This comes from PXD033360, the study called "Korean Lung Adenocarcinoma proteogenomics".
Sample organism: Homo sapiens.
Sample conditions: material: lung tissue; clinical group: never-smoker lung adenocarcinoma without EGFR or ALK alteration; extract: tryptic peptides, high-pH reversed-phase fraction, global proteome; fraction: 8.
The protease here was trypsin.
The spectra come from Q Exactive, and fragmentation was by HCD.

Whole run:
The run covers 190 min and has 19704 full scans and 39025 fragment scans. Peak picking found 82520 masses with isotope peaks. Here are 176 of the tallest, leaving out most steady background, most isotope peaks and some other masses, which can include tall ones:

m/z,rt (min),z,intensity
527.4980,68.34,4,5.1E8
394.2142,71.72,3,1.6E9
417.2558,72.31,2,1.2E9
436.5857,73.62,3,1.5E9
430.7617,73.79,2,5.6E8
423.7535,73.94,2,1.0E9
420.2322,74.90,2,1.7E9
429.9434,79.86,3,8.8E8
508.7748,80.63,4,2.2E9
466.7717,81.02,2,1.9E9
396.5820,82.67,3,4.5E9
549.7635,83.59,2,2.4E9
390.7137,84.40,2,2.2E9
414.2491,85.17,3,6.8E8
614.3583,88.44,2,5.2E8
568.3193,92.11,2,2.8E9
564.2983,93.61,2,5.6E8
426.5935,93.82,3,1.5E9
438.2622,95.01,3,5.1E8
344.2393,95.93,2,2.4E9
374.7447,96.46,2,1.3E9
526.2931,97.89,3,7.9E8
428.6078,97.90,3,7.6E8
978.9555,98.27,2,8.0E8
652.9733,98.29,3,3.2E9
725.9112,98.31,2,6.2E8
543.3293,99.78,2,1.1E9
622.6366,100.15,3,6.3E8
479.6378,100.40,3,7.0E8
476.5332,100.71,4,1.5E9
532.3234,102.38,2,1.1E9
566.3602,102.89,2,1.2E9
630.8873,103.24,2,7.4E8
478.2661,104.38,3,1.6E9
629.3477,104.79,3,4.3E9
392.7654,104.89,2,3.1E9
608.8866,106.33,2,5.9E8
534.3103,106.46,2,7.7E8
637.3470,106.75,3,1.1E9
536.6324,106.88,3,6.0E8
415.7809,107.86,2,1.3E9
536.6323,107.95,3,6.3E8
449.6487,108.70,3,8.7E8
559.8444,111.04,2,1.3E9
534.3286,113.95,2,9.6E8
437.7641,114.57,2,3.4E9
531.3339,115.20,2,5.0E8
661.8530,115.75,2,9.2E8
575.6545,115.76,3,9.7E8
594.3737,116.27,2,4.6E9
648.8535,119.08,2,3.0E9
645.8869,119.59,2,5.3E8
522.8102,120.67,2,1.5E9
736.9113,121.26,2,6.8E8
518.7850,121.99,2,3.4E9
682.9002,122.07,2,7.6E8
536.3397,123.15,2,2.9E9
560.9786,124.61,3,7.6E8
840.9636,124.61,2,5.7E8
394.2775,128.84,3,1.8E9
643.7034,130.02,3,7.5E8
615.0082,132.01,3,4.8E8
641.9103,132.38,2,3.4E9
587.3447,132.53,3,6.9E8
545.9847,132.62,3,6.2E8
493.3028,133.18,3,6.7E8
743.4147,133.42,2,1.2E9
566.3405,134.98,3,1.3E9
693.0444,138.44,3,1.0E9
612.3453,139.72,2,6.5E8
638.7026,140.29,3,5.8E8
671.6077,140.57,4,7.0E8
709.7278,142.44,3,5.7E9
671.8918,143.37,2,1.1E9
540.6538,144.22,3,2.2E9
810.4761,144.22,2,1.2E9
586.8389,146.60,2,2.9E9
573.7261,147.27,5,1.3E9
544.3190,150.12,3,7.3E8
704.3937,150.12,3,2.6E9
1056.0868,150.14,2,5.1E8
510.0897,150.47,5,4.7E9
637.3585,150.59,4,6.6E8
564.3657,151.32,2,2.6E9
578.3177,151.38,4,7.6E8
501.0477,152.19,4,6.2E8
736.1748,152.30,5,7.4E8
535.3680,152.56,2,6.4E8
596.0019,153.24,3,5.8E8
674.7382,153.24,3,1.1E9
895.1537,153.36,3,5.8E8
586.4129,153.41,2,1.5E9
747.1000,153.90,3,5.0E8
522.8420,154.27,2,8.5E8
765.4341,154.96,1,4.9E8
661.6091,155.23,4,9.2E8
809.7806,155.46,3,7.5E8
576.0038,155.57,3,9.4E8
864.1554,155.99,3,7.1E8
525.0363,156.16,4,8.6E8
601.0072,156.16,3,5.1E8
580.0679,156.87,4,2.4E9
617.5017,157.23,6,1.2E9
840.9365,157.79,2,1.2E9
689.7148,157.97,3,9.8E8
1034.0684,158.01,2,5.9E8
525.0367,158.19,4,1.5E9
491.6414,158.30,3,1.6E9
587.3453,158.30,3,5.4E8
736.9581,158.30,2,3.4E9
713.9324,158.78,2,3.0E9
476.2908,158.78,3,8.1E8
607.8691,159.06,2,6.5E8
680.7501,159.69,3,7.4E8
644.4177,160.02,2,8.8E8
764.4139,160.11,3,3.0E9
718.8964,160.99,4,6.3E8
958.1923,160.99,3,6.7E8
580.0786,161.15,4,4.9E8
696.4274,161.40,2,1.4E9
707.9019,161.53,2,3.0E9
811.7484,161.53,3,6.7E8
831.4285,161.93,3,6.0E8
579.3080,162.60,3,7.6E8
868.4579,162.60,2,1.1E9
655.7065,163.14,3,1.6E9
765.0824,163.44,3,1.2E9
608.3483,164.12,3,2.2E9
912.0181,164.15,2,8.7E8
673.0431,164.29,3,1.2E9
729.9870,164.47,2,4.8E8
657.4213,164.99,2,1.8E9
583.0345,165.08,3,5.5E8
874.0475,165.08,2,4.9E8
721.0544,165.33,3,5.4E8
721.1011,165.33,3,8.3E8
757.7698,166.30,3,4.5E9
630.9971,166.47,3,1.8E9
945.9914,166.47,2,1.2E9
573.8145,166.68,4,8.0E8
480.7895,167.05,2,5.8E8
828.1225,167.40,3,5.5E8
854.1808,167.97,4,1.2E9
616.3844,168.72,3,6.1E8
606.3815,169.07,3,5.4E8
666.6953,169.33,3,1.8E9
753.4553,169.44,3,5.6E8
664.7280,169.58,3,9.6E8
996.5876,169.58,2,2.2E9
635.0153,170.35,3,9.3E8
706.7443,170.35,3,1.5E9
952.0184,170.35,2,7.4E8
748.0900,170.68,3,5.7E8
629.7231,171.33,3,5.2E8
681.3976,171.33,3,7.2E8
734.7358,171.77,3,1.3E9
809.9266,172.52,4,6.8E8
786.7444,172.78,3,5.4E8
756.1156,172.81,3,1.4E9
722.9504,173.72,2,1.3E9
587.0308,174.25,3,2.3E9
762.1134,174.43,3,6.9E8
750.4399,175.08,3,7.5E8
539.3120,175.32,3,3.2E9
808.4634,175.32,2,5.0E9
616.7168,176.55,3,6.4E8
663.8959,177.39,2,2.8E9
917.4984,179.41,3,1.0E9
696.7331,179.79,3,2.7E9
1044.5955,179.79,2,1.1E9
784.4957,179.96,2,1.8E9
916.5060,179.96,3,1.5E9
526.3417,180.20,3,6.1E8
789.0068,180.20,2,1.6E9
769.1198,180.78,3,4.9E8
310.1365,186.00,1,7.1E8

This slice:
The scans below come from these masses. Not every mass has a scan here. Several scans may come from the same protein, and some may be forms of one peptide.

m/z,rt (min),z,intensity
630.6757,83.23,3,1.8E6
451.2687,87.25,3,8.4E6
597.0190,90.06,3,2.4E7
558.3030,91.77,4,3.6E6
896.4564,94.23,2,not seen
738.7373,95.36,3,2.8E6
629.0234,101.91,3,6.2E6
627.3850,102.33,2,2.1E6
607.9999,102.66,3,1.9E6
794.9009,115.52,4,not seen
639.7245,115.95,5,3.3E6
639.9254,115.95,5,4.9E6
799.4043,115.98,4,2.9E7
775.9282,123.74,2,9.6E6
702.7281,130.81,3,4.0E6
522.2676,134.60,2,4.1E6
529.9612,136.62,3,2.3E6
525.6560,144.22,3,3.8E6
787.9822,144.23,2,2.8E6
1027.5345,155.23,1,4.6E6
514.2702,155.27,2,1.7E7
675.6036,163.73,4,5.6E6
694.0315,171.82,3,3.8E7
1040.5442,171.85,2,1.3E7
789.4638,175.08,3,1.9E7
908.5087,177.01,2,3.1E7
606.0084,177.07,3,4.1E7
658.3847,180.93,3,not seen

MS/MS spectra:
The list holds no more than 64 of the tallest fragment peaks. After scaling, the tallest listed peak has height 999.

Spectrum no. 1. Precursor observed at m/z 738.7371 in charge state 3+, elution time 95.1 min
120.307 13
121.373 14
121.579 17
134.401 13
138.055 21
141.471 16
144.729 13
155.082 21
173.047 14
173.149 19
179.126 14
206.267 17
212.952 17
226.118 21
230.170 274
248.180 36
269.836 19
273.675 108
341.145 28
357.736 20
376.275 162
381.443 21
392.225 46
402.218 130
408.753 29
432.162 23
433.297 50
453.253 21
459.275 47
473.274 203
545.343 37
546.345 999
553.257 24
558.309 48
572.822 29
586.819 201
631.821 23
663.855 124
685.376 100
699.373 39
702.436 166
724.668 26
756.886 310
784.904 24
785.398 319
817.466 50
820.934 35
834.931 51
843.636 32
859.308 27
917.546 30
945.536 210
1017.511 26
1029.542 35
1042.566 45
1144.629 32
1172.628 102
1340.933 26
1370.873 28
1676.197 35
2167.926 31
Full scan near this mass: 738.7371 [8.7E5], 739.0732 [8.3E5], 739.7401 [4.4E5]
Peak assignments:
376.28: y1
433.30: y2
546.35: y3
273.68: y3 2+
702.44: y5
817.47: y6
1042.57: y9
402.22: b2
408.75: b4 2+
945.54: b5
473.27: b5 2+
558.31: b7 2+
1172.63: b8
586.82: b8 2+
663.86: b10 2+
699.37: b11 2+
756.89: b12 2+
785.40: b13 2+
834.93: b14 2+
917.55: a5
1144.63: a8
155.08: int. GP
226.12: int. PGA
341.15: int. PGAD
230.17: cleaved tag
ID: (tmt)-GDK(tmt)GEP(ox)GGPGADGVP(ox)GK(tmt)
Confidence: fair, 75%

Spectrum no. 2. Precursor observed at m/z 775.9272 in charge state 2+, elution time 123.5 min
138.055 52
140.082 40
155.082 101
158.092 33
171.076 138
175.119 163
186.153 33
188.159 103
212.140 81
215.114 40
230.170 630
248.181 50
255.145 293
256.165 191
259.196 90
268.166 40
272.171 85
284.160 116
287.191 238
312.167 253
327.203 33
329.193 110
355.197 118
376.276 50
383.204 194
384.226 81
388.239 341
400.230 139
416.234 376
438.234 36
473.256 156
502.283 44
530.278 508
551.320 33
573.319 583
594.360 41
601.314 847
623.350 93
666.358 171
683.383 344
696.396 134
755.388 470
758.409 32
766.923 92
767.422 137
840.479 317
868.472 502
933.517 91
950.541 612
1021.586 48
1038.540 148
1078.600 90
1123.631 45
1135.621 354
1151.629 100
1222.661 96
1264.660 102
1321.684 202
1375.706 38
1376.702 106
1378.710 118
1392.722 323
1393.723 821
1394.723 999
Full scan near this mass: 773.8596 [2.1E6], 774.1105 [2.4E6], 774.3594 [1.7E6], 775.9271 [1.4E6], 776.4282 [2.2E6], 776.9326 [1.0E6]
Peak assignments:
175.12: y1
272.17: y2
329.19: y3
400.23: y4
683.38: y7
950.54: y10
1021.59: y11
1078.60: y12
1135.62: y13
1264.66: y14
287.19: b1
416.23: b2
473.26: b3
530.28: b4
601.31: b5
755.39: b7
868.47: b8
1038.54: b10
1151.63: b11
1222.66: b12
158.09: y1-NH3
255.15: y2-NH3
312.17: y3-NH3
383.20: y4-NH3
666.36: y7-NH3
933.52: y10-NH3
259.20: a1
388.24: a2
502.28: a4
573.32: a5
840.48: a8
1123.63: a11
766.92: parent-H2O 2+
155.08: int. PG
171.08: int. P(ox)G
268.17: int. PGL
284.16: int. GLP(ox)
355.20: int. P(ox)GIA
438.23: int. PGLP(ox)G
551.32: int. PGLP(ox)GI
230.17: cleaved tag
767.42: parent-H2O 2+ 13C
ID: (tmt)-GEGGAPGLP(ox)GIAGPR
Confidence: fair, 75%

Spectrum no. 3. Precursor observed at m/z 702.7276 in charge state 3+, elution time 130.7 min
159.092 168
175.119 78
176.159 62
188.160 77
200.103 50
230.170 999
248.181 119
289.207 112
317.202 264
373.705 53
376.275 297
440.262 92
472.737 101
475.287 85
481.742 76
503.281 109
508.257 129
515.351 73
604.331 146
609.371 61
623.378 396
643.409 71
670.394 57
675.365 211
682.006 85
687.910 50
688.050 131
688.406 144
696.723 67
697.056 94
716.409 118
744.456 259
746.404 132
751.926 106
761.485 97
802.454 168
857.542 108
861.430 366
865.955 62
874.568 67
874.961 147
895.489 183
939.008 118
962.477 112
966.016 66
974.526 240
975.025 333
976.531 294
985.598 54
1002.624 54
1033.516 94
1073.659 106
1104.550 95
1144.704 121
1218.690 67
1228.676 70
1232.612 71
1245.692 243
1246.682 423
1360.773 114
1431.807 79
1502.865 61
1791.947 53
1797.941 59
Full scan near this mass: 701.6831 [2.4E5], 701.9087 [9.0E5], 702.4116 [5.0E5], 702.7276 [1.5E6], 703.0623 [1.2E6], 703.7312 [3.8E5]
Peak assignments:
376.28: y1
761.49: y4
874.57: y5
1002.62: y6
1073.66: y7
1144.70: y8
623.38: y9 2+
1360.77: y10
1431.81: y11
716.41: y11 2+
751.93: y12 2+
802.45: y13 2+
895.49: y14 2+
317.20: b1
503.28: b2
604.33: b3
675.37: b4
746.40: b5
861.43: b6
962.48: b7
1033.52: b8
1104.55: b9
1232.61: b10
865.96: b14 2+
515.35: y2-NH3
643.41: y3-NH3
744.46: y4-NH3
857.54: y5-NH3
985.60: y6-NH3
289.21: a1
475.29: a2
696.72: parent-H2O 3+
697.06: parent-NH3 3+
200.10: int. AQ
159.09: imm(W)
230.17: cleaved tag
ID: (tmt)-SWTAADTAAQITQRK(tmt)
Confidence: firm, 99%

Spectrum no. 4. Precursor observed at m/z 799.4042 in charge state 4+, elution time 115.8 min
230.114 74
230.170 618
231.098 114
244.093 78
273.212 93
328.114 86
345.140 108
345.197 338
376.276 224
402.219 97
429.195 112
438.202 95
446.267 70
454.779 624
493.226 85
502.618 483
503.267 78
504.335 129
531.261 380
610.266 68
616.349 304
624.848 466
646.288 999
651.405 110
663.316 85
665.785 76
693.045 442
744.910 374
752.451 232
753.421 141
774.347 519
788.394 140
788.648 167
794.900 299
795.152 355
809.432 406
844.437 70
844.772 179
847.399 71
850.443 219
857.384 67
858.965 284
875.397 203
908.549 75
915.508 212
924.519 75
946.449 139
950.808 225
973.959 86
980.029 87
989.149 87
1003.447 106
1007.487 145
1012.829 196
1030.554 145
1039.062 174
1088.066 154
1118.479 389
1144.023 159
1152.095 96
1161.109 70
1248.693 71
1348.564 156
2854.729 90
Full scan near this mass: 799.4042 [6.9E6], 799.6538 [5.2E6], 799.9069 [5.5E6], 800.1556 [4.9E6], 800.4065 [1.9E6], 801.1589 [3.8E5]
Peak assignments:
376.28: y1
504.34: y2
651.41: y3
752.45: y4
908.55: y5
454.78: y5 2+
1248.69: y9
624.85: y9 2+
753.42: y11 2+
502.62: y11 3+
616.35: y14 3+
1039.06: y16 2+
693.05: y16 3+
850.44: y20 3+
950.81: y23 3+
345.20: b1
402.22: b2
531.26: b3
646.29: b4
774.35: b5
875.40: b6
1003.45: b7
1118.48: b8
1348.56: b10
973.96: b15 2+
1144.02: b19 2+
446.27: y5-NH3 2+
744.91: y11-NH3 2+
809.43: y12-NH3 2+
858.97: y13-NH3 2+
915.51: y14-NH3 2+
980.03: y15-NH3 2+
1030.55: y16-NH3 2+
1088.07: y17-NH3 2+
1152.10: y18-NH3 2+
857.38: b6-H2O
503.27: a3
847.40: a6
794.90: parent-H2O 4+
795.15: parent-NH3 4+
230.11: int. QT
231.10: int. TE
244.09: int. DQ
345.14: int. DQT
230.17: cleaved tag
ID: (tmt)-DGEDQTQDTELVETRPAGDRTFQK(tmt)
Confidence: firm, 99%

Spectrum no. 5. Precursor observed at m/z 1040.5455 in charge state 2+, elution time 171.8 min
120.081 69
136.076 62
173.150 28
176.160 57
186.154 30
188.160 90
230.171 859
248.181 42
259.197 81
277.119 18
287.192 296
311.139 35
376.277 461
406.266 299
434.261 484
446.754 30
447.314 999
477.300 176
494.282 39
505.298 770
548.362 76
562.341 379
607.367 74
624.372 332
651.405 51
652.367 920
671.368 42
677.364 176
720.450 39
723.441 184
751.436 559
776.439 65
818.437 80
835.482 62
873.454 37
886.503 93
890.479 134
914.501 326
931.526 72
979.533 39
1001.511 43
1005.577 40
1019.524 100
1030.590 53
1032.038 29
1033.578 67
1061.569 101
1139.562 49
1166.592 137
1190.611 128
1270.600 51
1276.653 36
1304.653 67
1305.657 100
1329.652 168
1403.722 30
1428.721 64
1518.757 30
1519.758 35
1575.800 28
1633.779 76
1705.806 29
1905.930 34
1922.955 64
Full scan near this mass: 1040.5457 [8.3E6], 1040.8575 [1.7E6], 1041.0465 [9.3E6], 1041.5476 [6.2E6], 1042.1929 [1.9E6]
Peak assignments:
376.28: y1
447.31: y2
562.34: y3
677.36: y4
776.44: y5
890.48: y6
1019.52: y7
1166.59: y8
1329.65: y9
1428.72: y10
1575.80: y11
287.19: b1
434.26: b2
505.30: b3
652.37: b4
751.44: b5
914.50: b6
1061.57: b7
1190.61: b8
1304.65: b9
1403.72: b10
1518.76: b11
1633.78: b12
873.45: y6-NH3
1001.51: y7-H2O
259.20: a1
406.27: a2
477.30: a3
624.37: a4
723.44: a5
886.50: a6
1033.58: a7
1276.65: a9
1032.04: parent-NH3 2+
277.12: int. FE
311.14: int. YF
120.08: imm(F)
136.08: imm(Y)
230.17: cleaved tag
1305.66: b9 13C
1519.76: b11 13C
ID: (tmt)-GFAFVYFENVDDAK(tmt)
Confidence: firm, 99%

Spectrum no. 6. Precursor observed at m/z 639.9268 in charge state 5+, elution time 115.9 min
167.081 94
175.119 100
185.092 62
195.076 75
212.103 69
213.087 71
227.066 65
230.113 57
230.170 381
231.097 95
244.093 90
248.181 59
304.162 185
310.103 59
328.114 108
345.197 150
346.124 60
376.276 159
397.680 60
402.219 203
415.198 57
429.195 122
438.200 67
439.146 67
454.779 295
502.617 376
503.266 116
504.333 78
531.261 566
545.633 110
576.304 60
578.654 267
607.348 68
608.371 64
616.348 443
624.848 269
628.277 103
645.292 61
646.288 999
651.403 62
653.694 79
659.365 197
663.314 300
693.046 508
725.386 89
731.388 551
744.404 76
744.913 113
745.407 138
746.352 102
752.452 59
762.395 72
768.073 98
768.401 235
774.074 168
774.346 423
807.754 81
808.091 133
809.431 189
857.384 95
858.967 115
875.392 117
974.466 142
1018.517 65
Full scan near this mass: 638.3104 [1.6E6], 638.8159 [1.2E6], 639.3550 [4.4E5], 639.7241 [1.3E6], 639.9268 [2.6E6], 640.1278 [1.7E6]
Peak assignments:
376.28: y1
504.33: y2
651.40: y3
752.45: y4
454.78: y5 2+
624.85: y9 2+
502.62: y11 3+
545.63: y12 3+
578.65: y13 3+
616.35: y14 3+
659.37: y15 3+
693.05: y16 3+
731.39: y17 3+
774.07: y18 3+
807.75: y19 3+
345.20: b1
402.22: b2
531.26: b3
646.29: b4
774.35: b5
875.39: b6
744.91: y11-NH3 2+
809.43: y12-NH3 2+
858.97: y13-NH3 2+
628.28: b4-H2O
857.38: b6-H2O
503.27: a3
746.35: a5
212.10: int. QT-H2O
213.09: int. TE-H2O
230.11: int. QT
231.10: int. TE
244.09: int. DQ
328.11: int. DTE-H2O
346.12: int. DTE
230.17: cleaved tag
808.09: y19 3+ 13C
ID: (tmt)-DGEDQTQDTELVETRPAGDRTFQK(tmt) at M+1
Confidence: firm, 99%

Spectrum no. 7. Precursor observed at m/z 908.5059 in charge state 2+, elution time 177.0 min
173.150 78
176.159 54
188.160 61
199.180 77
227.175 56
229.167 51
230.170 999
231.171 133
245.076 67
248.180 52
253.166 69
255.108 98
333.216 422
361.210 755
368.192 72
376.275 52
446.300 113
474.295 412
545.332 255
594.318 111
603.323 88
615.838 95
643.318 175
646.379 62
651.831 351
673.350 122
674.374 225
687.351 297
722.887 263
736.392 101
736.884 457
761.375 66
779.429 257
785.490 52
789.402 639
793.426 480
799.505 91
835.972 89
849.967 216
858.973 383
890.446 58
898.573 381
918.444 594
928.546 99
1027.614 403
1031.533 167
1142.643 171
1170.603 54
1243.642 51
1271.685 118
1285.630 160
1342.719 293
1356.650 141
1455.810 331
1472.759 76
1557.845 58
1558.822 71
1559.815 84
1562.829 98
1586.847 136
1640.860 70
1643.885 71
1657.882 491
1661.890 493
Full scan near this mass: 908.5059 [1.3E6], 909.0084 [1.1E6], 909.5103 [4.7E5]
Peak assignments:
231.17: y2
785.49: y7
898.57: y8
1027.61: y9
1142.64: y10
1271.69: y11
1342.72: y12
1455.81: y13
361.21: b1
474.30: b2
545.33: b3
674.37: b4
789.40: b5
918.44: b6
1031.53: b7
594.32: b8 2+
651.83: b9 2+
687.35: b10 2+
1472.76: b11
736.88: b11 2+
793.43: b12 2+
849.97: b13 2+
1170.60: b8-NH3
1285.63: b9-NH3
643.32: b9-NH3 2+
333.22: a1
446.30: a2
646.38: a4
890.45: a6
199.18: int. LL-CO
227.18: int. LL
245.08: int. ED
230.17: cleaved tag
ID: (tmt)-MLAEDELRDAVLLV
Confidence: firm, 99%

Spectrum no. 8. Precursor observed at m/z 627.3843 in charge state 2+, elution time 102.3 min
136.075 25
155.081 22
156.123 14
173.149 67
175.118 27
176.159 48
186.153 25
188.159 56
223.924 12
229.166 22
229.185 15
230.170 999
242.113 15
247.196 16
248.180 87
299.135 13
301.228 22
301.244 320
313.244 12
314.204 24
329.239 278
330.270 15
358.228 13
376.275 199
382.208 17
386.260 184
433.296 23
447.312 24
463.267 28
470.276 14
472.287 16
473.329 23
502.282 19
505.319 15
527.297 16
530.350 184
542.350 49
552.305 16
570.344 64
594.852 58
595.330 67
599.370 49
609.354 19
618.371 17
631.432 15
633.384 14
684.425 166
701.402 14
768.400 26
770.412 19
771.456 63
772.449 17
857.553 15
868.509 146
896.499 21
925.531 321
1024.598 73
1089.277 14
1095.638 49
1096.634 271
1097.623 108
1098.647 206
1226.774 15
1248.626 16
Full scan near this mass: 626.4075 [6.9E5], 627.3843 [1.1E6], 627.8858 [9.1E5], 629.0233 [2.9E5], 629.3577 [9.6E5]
Peak assignments:
376.28: y1
433.30: y2
530.35: y3
314.20: y4 2+
684.43: y5
771.46: y6
868.51: y7
925.53: y8
463.27: y8 2+
329.24: b1
386.26: b2
570.34: b4
609.35: b5-H2O
301.24: a1
542.35: a4
155.08: int. GP
242.11: int. GPS
299.14: int. GPSG
230.17: cleaved tag
ID: (tmt)-VGPSGPPGK(tmt)
Confidence: firm, 99%

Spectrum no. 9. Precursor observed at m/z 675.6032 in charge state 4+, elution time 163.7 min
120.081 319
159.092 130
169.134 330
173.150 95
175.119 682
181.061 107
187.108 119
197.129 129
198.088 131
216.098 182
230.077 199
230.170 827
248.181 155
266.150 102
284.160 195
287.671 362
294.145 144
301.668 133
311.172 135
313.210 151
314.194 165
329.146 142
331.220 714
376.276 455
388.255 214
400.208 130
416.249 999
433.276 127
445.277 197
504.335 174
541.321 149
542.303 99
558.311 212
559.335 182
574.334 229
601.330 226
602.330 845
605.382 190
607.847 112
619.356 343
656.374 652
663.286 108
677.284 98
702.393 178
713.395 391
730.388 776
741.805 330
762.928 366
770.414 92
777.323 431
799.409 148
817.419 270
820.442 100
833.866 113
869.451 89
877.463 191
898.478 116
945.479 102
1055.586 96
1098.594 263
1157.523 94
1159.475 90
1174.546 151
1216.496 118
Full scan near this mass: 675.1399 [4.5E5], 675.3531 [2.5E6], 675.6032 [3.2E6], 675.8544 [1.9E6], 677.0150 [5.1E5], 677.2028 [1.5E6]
Peak assignments:
175.12: y1
331.22: y2
559.34: y4
558.31: y9 2+
607.85: y10 2+
656.37: y11 2+
713.40: y12 2+
762.93: y13 2+
820.44: y14 2+
877.46: y15 2+
416.25: b1
602.33: b2
730.39: b3
817.42: b4
945.48: b5
1174.55: b7
313.21: y2-H2O
314.19: y2-NH3
541.32: y4-H2O
542.30: y4-NH3
770.41: y6-NH3
898.48: y7-NH3
1098.59: y9-NH3
799.41: b4-H2O
1157.52: b7-NH3
388.26: a1
574.33: a2
702.39: a3
169.13: int. PV-CO
187.11: int. VS
197.13: int. PV
198.09: int. QS-H2O
216.10: int. QS
230.08: int. ND
266.15: int. PVS-H2O
284.16: int. PVS
311.17: int. VNP
329.15: int. NDV
159.09: imm(W)
230.17: cleaved tag
ID: (tmt)-WWQSQNDVNPVSLQLDLDRR at M+1
Confidence: firm, 99%

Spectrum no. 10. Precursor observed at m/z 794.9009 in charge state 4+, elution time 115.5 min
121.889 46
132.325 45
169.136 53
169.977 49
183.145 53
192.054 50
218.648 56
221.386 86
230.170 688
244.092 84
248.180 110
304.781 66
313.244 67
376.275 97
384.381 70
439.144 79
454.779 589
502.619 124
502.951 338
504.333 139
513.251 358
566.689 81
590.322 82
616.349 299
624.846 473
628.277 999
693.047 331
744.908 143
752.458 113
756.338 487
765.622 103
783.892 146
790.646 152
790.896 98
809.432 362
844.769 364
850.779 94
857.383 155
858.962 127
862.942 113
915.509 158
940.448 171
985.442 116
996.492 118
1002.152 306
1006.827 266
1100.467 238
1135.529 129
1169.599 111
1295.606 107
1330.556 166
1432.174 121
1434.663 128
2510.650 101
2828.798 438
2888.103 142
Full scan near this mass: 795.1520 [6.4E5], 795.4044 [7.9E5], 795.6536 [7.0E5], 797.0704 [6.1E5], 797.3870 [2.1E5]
Against scan 4, the neutral mass is about 18.01 Da lighter. Shared peaks include scan 4's y1, y2, y4, y5 2+, y9 2+, y11 3+, y14 3+ and y16 3+. Shifted by that mass: that scan's b3 to 513.25, b4 to 628.28, b5 to 756.34, b6 to 857.38, b7 to 985.44.
Peak assignments:
376.28: y1
504.33: y2
752.46: y4
454.78: y5 2+
624.85: y9 2+
502.62: y11 3+
616.35: y14 3+
693.05: y16 3+
513.25: b3
628.28: b4
756.34: b5
857.38: b6
985.44: b7
1100.47: b8
1330.56: b10
744.91: y11-NH3 2+
809.43: y12-NH3 2+
858.96: y13-NH3 2+
915.51: y14-NH3 2+
790.65: parent-NH3 4+
244.09: int. DQ
230.17: cleaved tag
790.90: parent-NH3 4+ 13C
ID: (tmt)-D(-h2o)GEDQTQDTELVETRPAGDRTFQK(tmt)
Confidence: tentative, 55%
Not ruled out: (tmt)-DGE(-h2o)DQTQDTELVETRPAGDRTFQK(tmt) (speculative, 30%)

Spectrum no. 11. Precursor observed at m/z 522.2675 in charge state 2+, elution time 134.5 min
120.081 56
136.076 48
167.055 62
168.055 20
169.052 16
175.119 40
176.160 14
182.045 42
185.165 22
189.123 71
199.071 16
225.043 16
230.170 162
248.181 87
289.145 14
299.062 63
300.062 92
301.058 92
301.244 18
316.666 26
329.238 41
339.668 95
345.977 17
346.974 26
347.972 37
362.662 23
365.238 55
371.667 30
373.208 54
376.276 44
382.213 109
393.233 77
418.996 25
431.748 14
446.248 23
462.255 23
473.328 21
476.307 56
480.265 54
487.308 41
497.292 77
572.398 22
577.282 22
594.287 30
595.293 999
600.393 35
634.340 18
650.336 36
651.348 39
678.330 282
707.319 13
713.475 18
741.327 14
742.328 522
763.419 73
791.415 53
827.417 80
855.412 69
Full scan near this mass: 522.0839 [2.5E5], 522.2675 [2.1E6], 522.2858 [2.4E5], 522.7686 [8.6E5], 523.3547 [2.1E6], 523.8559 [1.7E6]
Peak assignments:
189.12: y2
393.23: b1
480.27: b2
595.29: b3
742.33: b4
855.41: b5
462.26: b2-H2O
577.28: b3-H2O
678.33: b4-CH4SO
791.42: b5-CH4SO
365.24: a1
827.42: a5
136.08: imm(Y)
230.17: cleaved tag
ID: (tmt)-YSDM(ox)IVA
Confidence: good, 95%

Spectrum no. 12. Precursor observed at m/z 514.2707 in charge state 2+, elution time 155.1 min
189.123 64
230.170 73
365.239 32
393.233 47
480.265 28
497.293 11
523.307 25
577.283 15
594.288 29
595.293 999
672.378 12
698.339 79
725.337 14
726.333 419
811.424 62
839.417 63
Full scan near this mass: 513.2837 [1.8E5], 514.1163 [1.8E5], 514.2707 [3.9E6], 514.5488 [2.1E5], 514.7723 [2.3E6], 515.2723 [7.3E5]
Relative to scan 11, this peptide measures about 15.99 Da lighter. Shared peaks include that scan's b1, b2, b3 and y2. Shifted by that mass: scan 11's b4 to 726.33, b5 to 839.42.
Peak assignments:
189.12: y2
393.23: b1
480.27: b2
595.29: b3
726.33: b4
839.42: b5
577.28: b3-H2O
365.24: a1
698.34: a4
811.42: a5
230.17: cleaved tag
ID: (tmt)-YSDMIVA
Confidence: firm, 98%

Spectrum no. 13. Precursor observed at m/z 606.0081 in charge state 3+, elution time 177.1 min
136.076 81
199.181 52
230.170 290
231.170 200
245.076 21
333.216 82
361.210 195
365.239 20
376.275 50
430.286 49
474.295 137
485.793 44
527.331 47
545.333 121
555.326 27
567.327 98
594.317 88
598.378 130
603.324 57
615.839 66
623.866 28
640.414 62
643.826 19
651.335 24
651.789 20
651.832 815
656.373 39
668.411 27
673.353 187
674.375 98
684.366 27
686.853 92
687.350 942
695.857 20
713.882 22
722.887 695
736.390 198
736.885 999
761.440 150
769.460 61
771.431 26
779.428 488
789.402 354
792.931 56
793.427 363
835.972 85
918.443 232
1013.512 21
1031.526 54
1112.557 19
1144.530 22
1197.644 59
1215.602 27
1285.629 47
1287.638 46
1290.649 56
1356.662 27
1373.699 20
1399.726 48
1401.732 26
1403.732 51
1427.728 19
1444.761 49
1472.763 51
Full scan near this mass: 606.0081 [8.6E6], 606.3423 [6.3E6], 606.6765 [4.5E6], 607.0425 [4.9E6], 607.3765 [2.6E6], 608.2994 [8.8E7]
The same neutral mass as scan 7, at another charge and at about the same time. The peaks in common include that scan's b7, b8 2+, b9 2+, b10 2+, b11, b11 2+, b12 2+ and y2.
Peak assignments:
231.17: y2
361.21: b1
474.30: b2
545.33: b3
674.38: b4
789.40: b5
918.44: b6
1031.53: b7
594.32: b8 2+
651.83: b9 2+
1373.70: b10
687.35: b10 2+
1472.76: b11
736.89: b11 2+
793.43: b12 2+
1013.51: b7-H2O
1285.63: b9-NH3
1356.66: b10-NH3
333.22: a1
1444.76: a11
245.08: int. ED
230.17: cleaved tag
ID: (tmt)-MLAEDELRDAVLLV
Confidence: firm, 99%

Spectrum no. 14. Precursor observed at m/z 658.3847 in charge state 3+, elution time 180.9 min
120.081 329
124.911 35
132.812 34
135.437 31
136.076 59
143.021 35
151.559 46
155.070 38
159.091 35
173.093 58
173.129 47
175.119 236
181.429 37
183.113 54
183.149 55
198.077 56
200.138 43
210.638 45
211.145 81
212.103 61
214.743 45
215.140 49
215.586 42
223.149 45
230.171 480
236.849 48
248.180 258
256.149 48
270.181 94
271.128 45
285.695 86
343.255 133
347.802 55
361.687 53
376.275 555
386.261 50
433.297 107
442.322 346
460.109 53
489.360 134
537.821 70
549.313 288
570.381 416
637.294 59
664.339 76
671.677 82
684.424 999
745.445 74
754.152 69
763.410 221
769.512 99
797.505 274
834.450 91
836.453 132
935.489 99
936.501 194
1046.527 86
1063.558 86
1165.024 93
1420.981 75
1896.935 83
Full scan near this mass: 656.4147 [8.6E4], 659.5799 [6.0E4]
Peak assignments:
175.12: y1
549.31: y4
664.34: y5
763.41: y6
834.45: y7
935.49: y8
1063.56: y9
343.26: b1
442.32: b2
570.38: b3
684.42: b4
797.51: b5
1046.53: y9-NH3
769.51: a5
173.09: int. TA
120.08: imm(F)
230.17: cleaved tag
ID: (tmt)-LVQNIIQTAVDQFVR
Confidence: firm, 99%

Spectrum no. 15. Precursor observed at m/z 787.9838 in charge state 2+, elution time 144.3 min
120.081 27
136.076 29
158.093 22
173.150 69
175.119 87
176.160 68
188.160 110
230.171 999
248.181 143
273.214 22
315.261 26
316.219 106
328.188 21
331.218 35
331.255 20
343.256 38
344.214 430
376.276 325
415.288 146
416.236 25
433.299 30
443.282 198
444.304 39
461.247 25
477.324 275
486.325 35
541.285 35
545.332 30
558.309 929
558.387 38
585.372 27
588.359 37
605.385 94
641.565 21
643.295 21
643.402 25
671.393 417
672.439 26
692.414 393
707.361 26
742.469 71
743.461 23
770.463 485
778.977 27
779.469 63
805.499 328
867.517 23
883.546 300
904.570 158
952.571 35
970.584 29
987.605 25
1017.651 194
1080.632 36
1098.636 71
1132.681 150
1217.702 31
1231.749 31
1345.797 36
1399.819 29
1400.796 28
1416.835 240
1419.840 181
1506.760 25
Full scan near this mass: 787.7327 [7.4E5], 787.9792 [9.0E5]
Peak assignments:
376.28: y1
477.32: y2
605.39: y3
692.41: y4
805.50: y5
904.57: y6
1017.65: y7
1132.68: y8
1231.75: y9
344.21: b1
443.28: b2
558.31: b3
671.39: b4
770.46: b5
883.55: b6
970.58: b7
1098.64: b8
588.36: y3-NH3
541.29: b3-NH3
952.57: b7-H2O
1080.63: b8-H2O
316.22: a1
415.29: a2
643.40: a4
742.47: a5
778.98: parent-H2O 2+
779.47: parent-NH3 2+
328.19: int. VDL
230.17: cleaved tag
ID: (tmt)-NVDLVLSQTK(tmt)
Confidence: good, 90%

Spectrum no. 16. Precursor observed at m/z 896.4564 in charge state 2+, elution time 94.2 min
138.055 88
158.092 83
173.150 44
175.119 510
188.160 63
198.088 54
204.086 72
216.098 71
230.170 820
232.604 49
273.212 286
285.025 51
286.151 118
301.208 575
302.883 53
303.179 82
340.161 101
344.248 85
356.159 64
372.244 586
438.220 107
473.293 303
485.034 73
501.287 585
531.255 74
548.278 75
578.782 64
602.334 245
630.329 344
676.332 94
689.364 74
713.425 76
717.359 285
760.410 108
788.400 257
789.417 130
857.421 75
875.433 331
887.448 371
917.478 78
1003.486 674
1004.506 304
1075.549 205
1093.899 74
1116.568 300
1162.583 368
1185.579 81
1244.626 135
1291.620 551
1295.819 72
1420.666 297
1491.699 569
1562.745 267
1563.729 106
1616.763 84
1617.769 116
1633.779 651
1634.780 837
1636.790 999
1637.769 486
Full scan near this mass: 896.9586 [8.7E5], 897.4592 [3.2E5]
Peak assignments:
175.12: y1
303.18: y2
548.28: y5
676.33: y6
789.42: y7
917.48: y8
1004.51: y9
1075.55: y10
1162.58: y11
1291.62: y12
1420.67: y13
1491.70: y14
301.21: b1
372.24: b2
501.29: b3
630.33: b4
717.36: b5
788.40: b6
875.43: b7
1003.49: b8
1116.57: b9
1244.63: b10
1617.77: b14
158.09: y1-NH3
286.15: y2-NH3
531.26: y5-NH3
857.42: b7-H2O
273.21: a1
344.25: a2
473.29: a3
602.33: a4
689.36: a5
887.45: parent-H2O 2+
198.09: int. SQ-H2O
216.10: int. SQ
230.17: cleaved tag
ID: (tmt)-AAEESASQIQSSAQR
Confidence: firm, 99%

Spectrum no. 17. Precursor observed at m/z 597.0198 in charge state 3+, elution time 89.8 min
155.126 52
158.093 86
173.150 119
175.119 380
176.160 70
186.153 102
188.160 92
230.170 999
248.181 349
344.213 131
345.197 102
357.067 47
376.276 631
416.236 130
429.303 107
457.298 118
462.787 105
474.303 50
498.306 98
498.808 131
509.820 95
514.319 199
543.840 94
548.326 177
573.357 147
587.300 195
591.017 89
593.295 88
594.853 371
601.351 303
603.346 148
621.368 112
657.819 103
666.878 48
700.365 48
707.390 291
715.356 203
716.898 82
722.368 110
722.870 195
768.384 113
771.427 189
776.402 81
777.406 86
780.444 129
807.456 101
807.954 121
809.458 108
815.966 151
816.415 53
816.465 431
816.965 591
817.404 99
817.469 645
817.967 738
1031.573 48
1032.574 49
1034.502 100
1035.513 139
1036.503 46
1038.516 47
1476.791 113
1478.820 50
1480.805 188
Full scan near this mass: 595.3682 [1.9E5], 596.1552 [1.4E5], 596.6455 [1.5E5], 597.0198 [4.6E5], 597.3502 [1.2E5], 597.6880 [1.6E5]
Peak assignments:
376.28: y1
548.33: y3
509.82: y5 2+
594.85: y7 2+
666.88: y9 2+
344.21: b2
457.30: b3
514.32: b4
601.35: b5
771.43: b7
621.37: b9 2+
707.39: b11 2+
429.30: a3
573.36: a5
591.02: parent-H2O 3+
230.17: cleaved tag
ID: (tmt)-GGLGSP(ox)GP(ox)K(tmt)GDK(tmt)
Confidence: fair, 70%

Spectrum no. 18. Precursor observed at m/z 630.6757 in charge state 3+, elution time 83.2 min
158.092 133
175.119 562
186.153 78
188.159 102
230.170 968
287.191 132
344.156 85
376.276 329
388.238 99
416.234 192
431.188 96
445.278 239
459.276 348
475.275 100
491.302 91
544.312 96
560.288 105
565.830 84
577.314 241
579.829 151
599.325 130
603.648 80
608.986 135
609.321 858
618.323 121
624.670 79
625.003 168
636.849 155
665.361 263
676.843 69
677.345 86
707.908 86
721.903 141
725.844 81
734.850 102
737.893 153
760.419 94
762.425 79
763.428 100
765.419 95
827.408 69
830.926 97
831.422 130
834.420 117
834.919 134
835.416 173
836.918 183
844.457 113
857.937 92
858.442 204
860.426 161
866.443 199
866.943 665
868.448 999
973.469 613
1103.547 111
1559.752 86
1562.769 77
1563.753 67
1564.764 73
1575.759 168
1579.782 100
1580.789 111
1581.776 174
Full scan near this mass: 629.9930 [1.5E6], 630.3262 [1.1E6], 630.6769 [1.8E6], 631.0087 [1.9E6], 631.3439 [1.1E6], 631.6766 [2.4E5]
Peak assignments:
175.12: y1
618.32: y6
860.43: y9
973.47: y10
737.89: y13 2+
287.19: b1
416.23: b2
560.29: b4
459.28: b5 2+
544.31: b7 2+
579.83: b8 2+
636.85: b9 2+
665.36: b10 2+
721.90: b11 2+
765.42: b12 2+
858.44: b14 2+
158.09: y1-NH3
344.16: y3-NH3
431.19: y4-NH3
388.24: a2
475.28: a3
624.67: parent-H2O 3+
625.00: parent-NH3 3+
230.17: cleaved tag
ID: (tmt)-GESGK(tmt)P(ox)GANGLSGER
Confidence: good, 90%

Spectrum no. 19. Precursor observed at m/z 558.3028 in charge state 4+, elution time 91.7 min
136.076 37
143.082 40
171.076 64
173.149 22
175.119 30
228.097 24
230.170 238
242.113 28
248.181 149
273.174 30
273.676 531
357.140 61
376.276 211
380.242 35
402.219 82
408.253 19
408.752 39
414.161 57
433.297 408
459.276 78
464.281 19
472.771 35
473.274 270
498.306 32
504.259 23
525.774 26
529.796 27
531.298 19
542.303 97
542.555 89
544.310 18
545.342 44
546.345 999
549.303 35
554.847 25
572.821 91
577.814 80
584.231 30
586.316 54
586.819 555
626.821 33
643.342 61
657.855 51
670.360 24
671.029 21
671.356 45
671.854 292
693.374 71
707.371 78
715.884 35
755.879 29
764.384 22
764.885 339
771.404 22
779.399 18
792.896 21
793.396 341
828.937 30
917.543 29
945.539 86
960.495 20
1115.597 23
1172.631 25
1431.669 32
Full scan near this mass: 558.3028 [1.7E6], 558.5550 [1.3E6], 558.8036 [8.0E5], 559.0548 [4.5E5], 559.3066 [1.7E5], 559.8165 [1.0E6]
Peak assignments:
376.28: y1
433.30: y2
546.35: y3
273.68: y3 2+
402.22: b2
380.24: b3 2+
408.75: b4 2+
945.54: b5
473.27: b5 2+
529.80: b6 2+
1172.63: b8
586.82: b8 2+
643.34: b9 2+
671.85: b10 2+
707.37: b11 2+
764.89: b12 2+
793.40: b13 2+
549.30: b7-H2O 2+
577.81: b8-H2O 2+
755.88: b12-H2O 2+
917.54: a5
1115.60: parent 2+
143.08: int. P(ox)G-CO
171.08: int. P(ox)G
228.10: int. P(ox)GG
242.11: int. P(ox)GA
357.14: int. GEP(ox)G
414.16: int. P(ox)GADG
230.17: cleaved tag
ID: (tmt)-GDK(tmt)GEP(ox)GGP(ox)GADGVP(ox)GK(tmt)
Confidence: speculative, 30%

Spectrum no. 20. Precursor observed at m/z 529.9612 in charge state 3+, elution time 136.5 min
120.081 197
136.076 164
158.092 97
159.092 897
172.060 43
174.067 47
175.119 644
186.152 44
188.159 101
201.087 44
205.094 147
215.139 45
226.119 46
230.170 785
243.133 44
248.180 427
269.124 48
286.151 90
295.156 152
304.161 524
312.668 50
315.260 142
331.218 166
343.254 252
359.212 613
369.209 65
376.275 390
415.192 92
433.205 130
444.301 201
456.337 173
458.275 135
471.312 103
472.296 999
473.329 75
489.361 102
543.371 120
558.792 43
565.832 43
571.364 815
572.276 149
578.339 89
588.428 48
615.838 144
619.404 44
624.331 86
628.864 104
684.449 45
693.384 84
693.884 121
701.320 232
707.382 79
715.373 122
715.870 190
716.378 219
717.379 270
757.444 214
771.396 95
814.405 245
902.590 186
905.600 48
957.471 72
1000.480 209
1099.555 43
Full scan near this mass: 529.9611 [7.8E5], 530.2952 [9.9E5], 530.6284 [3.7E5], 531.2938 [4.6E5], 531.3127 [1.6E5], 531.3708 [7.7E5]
Peak assignments:
175.12: y1
304.16: y2
433.21: y3
295.16: y4 2+
558.79: y8 2+
359.21: b1
472.30: b2
571.36: b3
757.44: b4
578.34: b7 2+
707.38: b9 2+
158.09: y1-NH3
286.15: y2-H2O
415.19: y3-H2O
572.28: y4-NH3
701.32: y5-NH3
814.41: y6-NH3
1000.48: y7-NH3
1099.56: y8-NH3
331.22: a1
444.30: a2
543.37: a3
215.14: int. LE-CO
243.13: int. LE
159.09: imm(W)
230.17: cleaved tag
ID: (tmt)-EIVWLEREER
Confidence: firm, 99%

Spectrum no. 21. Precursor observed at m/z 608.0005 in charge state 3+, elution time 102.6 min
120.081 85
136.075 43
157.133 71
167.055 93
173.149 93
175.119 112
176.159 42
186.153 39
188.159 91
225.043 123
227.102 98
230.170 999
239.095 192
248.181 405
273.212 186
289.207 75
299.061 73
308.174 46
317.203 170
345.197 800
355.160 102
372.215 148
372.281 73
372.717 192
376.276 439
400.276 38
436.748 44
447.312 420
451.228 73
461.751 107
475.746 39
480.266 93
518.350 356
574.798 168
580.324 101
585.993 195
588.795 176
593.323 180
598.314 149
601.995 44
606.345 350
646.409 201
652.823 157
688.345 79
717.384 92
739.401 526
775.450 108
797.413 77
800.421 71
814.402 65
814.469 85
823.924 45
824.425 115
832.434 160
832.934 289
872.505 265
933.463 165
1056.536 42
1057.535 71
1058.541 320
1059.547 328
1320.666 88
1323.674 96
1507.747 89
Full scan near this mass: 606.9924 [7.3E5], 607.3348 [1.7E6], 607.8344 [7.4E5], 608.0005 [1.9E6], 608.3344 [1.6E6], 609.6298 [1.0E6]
Peak assignments:
376.28: y1
447.31: y2
518.35: y3
646.41: y4
775.45: y5
872.51: y6
739.40: y11 2+
345.20: b1
308.17: b3 2+
475.75: b6 2+
588.80: b8 2+
652.82: b9 2+
688.35: b10 2+
598.31: b3-NH3
933.46: b6-NH3
317.20: a1
602.00: parent-H2O 3+
355.16: int. PEQ
120.08: imm(F)
230.17: cleaved tag
ID: (tmt)-N(deam)NRFSTPEQAAK(tmt)
Confidence: firm, 99%

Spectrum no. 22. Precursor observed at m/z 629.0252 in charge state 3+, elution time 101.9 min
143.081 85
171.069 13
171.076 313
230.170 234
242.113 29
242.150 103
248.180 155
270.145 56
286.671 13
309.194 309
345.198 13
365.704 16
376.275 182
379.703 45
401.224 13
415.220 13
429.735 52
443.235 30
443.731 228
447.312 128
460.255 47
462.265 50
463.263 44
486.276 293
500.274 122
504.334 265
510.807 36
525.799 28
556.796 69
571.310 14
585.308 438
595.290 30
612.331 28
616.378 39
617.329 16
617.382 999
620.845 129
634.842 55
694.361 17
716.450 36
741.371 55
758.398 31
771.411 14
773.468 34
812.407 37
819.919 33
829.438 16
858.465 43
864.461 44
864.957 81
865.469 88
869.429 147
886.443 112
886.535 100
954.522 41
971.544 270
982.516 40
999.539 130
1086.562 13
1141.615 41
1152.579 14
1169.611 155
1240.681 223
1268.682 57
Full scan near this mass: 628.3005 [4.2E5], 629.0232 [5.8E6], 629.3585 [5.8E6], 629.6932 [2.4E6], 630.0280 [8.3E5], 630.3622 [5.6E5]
Peak assignments:
376.28: y1
447.31: y2
504.33: y3
617.38: y4
309.19: y4 2+
716.45: y5
773.47: y6
286.67: b3 2+
758.40: b5
379.70: b5 2+
829.44: b6
415.22: b6 2+
443.73: b7 2+
999.54: b8
500.27: b8 2+
556.80: b9 2+
1169.61: b10
585.31: b10 2+
1268.68: b11
634.84: b11 2+
612.33: b4-NH3
741.37: b5-NH3
812.41: b6-NH3
869.43: b7-NH3
982.52: b8-NH3
1152.58: b10-NH3
971.54: a8
1141.62: a10
1240.68: a11
143.08: int. P(ox)G-CO
171.08: int. P(ox)G
242.11: int. P(ox)GA
242.15: int. AGI
270.15: int. P(ox)GV
230.17: cleaved tag
ID: (tmt)-GERGEAGIP(ox)GVP(ox)GAK(tmt)
Confidence: good, 90%

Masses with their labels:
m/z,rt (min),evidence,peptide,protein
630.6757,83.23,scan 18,(tmt)-GESGK(tmt)P(ox)GANGLSGER,COL3A1
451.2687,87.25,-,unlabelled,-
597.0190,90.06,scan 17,(tmt)-GGLGSP(ox)GP(ox)K(tmt)GDK(tmt) (uncertain),"COL3A1, if the peptide is right"
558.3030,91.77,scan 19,(tmt)-GDK(tmt)GEP(ox)GGP(ox)GADGVP(ox)GK(tmt) (only a guess),"COL3A1, if the peptide is right"
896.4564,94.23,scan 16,(tmt)-AAEESASQIQSSAQR,LAMB3
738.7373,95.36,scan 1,(tmt)-GDK(tmt)GEP(ox)GGPGADGVP(ox)GK(tmt) (uncertain),"COL3A1, if the peptide is right"
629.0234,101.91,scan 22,(tmt)-GERGEAGIP(ox)GVP(ox)GAK(tmt),COL3A1
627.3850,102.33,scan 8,(tmt)-VGPSGPPGK(tmt),COL3A1
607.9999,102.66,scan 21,(tmt)-N(deam)NRFSTPEQAAK(tmt),HNRNPL
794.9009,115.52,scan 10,(tmt)-D(-h2o)GEDQTQDTELVETRPAGDRTFQK(tmt) (site uncertain),HLA-B
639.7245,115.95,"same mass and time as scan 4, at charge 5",(tmt)-DGEDQTQDTELVETRPAGDRTFQK(tmt),HLA-B
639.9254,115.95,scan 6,(tmt)-DGEDQTQDTELVETRPAGDRTFQK(tmt) at M+1,HLA-B
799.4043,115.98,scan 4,(tmt)-DGEDQTQDTELVETRPAGDRTFQK(tmt),HLA-B
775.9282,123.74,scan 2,(tmt)-GEGGAPGLP(ox)GIAGPR (uncertain),"COL3A1, if the peptide is right"
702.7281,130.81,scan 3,(tmt)-SWTAADTAAQITQRK(tmt),HLA-B (or a close relative)
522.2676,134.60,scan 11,(tmt)-YSDM(ox)IVA,H1-0
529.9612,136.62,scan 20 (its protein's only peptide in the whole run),(tmt)-EIVWLEREER,MAP7 (rests on one peptide)
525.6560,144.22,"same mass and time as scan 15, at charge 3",(tmt)-NVDLVLSQTK(tmt),LAMB3
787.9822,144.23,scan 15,(tmt)-NVDLVLSQTK(tmt),LAMB3
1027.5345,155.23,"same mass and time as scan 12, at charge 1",(tmt)-YSDMIVA,H1-0
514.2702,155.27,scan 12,(tmt)-YSDMIVA,H1-0
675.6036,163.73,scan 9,(tmt)-WWQSQNDVNPVSLQLDLDRR at M+1,LAMB3
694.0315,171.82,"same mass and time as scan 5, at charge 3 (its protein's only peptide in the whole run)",(tmt)-GFAFVYFENVDDAK(tmt),TRA2B (rests on one peptide)
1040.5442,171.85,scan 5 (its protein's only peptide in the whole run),(tmt)-GFAFVYFENVDDAK(tmt),TRA2B (rests on one peptide)
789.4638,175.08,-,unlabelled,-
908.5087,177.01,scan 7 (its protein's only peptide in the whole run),(tmt)-MLAEDELRDAVLLV,ARF1 (or a close relative) (rests on one peptide)
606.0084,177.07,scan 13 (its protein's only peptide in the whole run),(tmt)-MLAEDELRDAVLLV,ARF1 (or a close relative) (rests on one peptide)
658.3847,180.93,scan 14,(tmt)-LVQNIIQTAVDQFVR,AKAP12

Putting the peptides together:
- Scans 3, 4, 6 and 10: 2 peptides of HLA class I histocompatibility antigen, B alpha chain (HLA-B, P01889). These scans cover residues 156-170 and 244-267 of its 362 residues. 1 of the peptides could also come from a close relative.
- Scans 8, 18 and 22: 3 peptides of Collagen alpha-1(III) chain (COL3A1, P02461). These scans cover residues 447-461, 978-992 and 1142-1150 of its 1466 residues. Scans 1, 2, 17 and 19 may belong here too.
- Scans 9, 15 and 16: 3 peptides of Laminin subunit beta-3 (LAMB3, Q13751). These scans cover residues 94-113, 855-869 and 944-953 of its 1172 residues.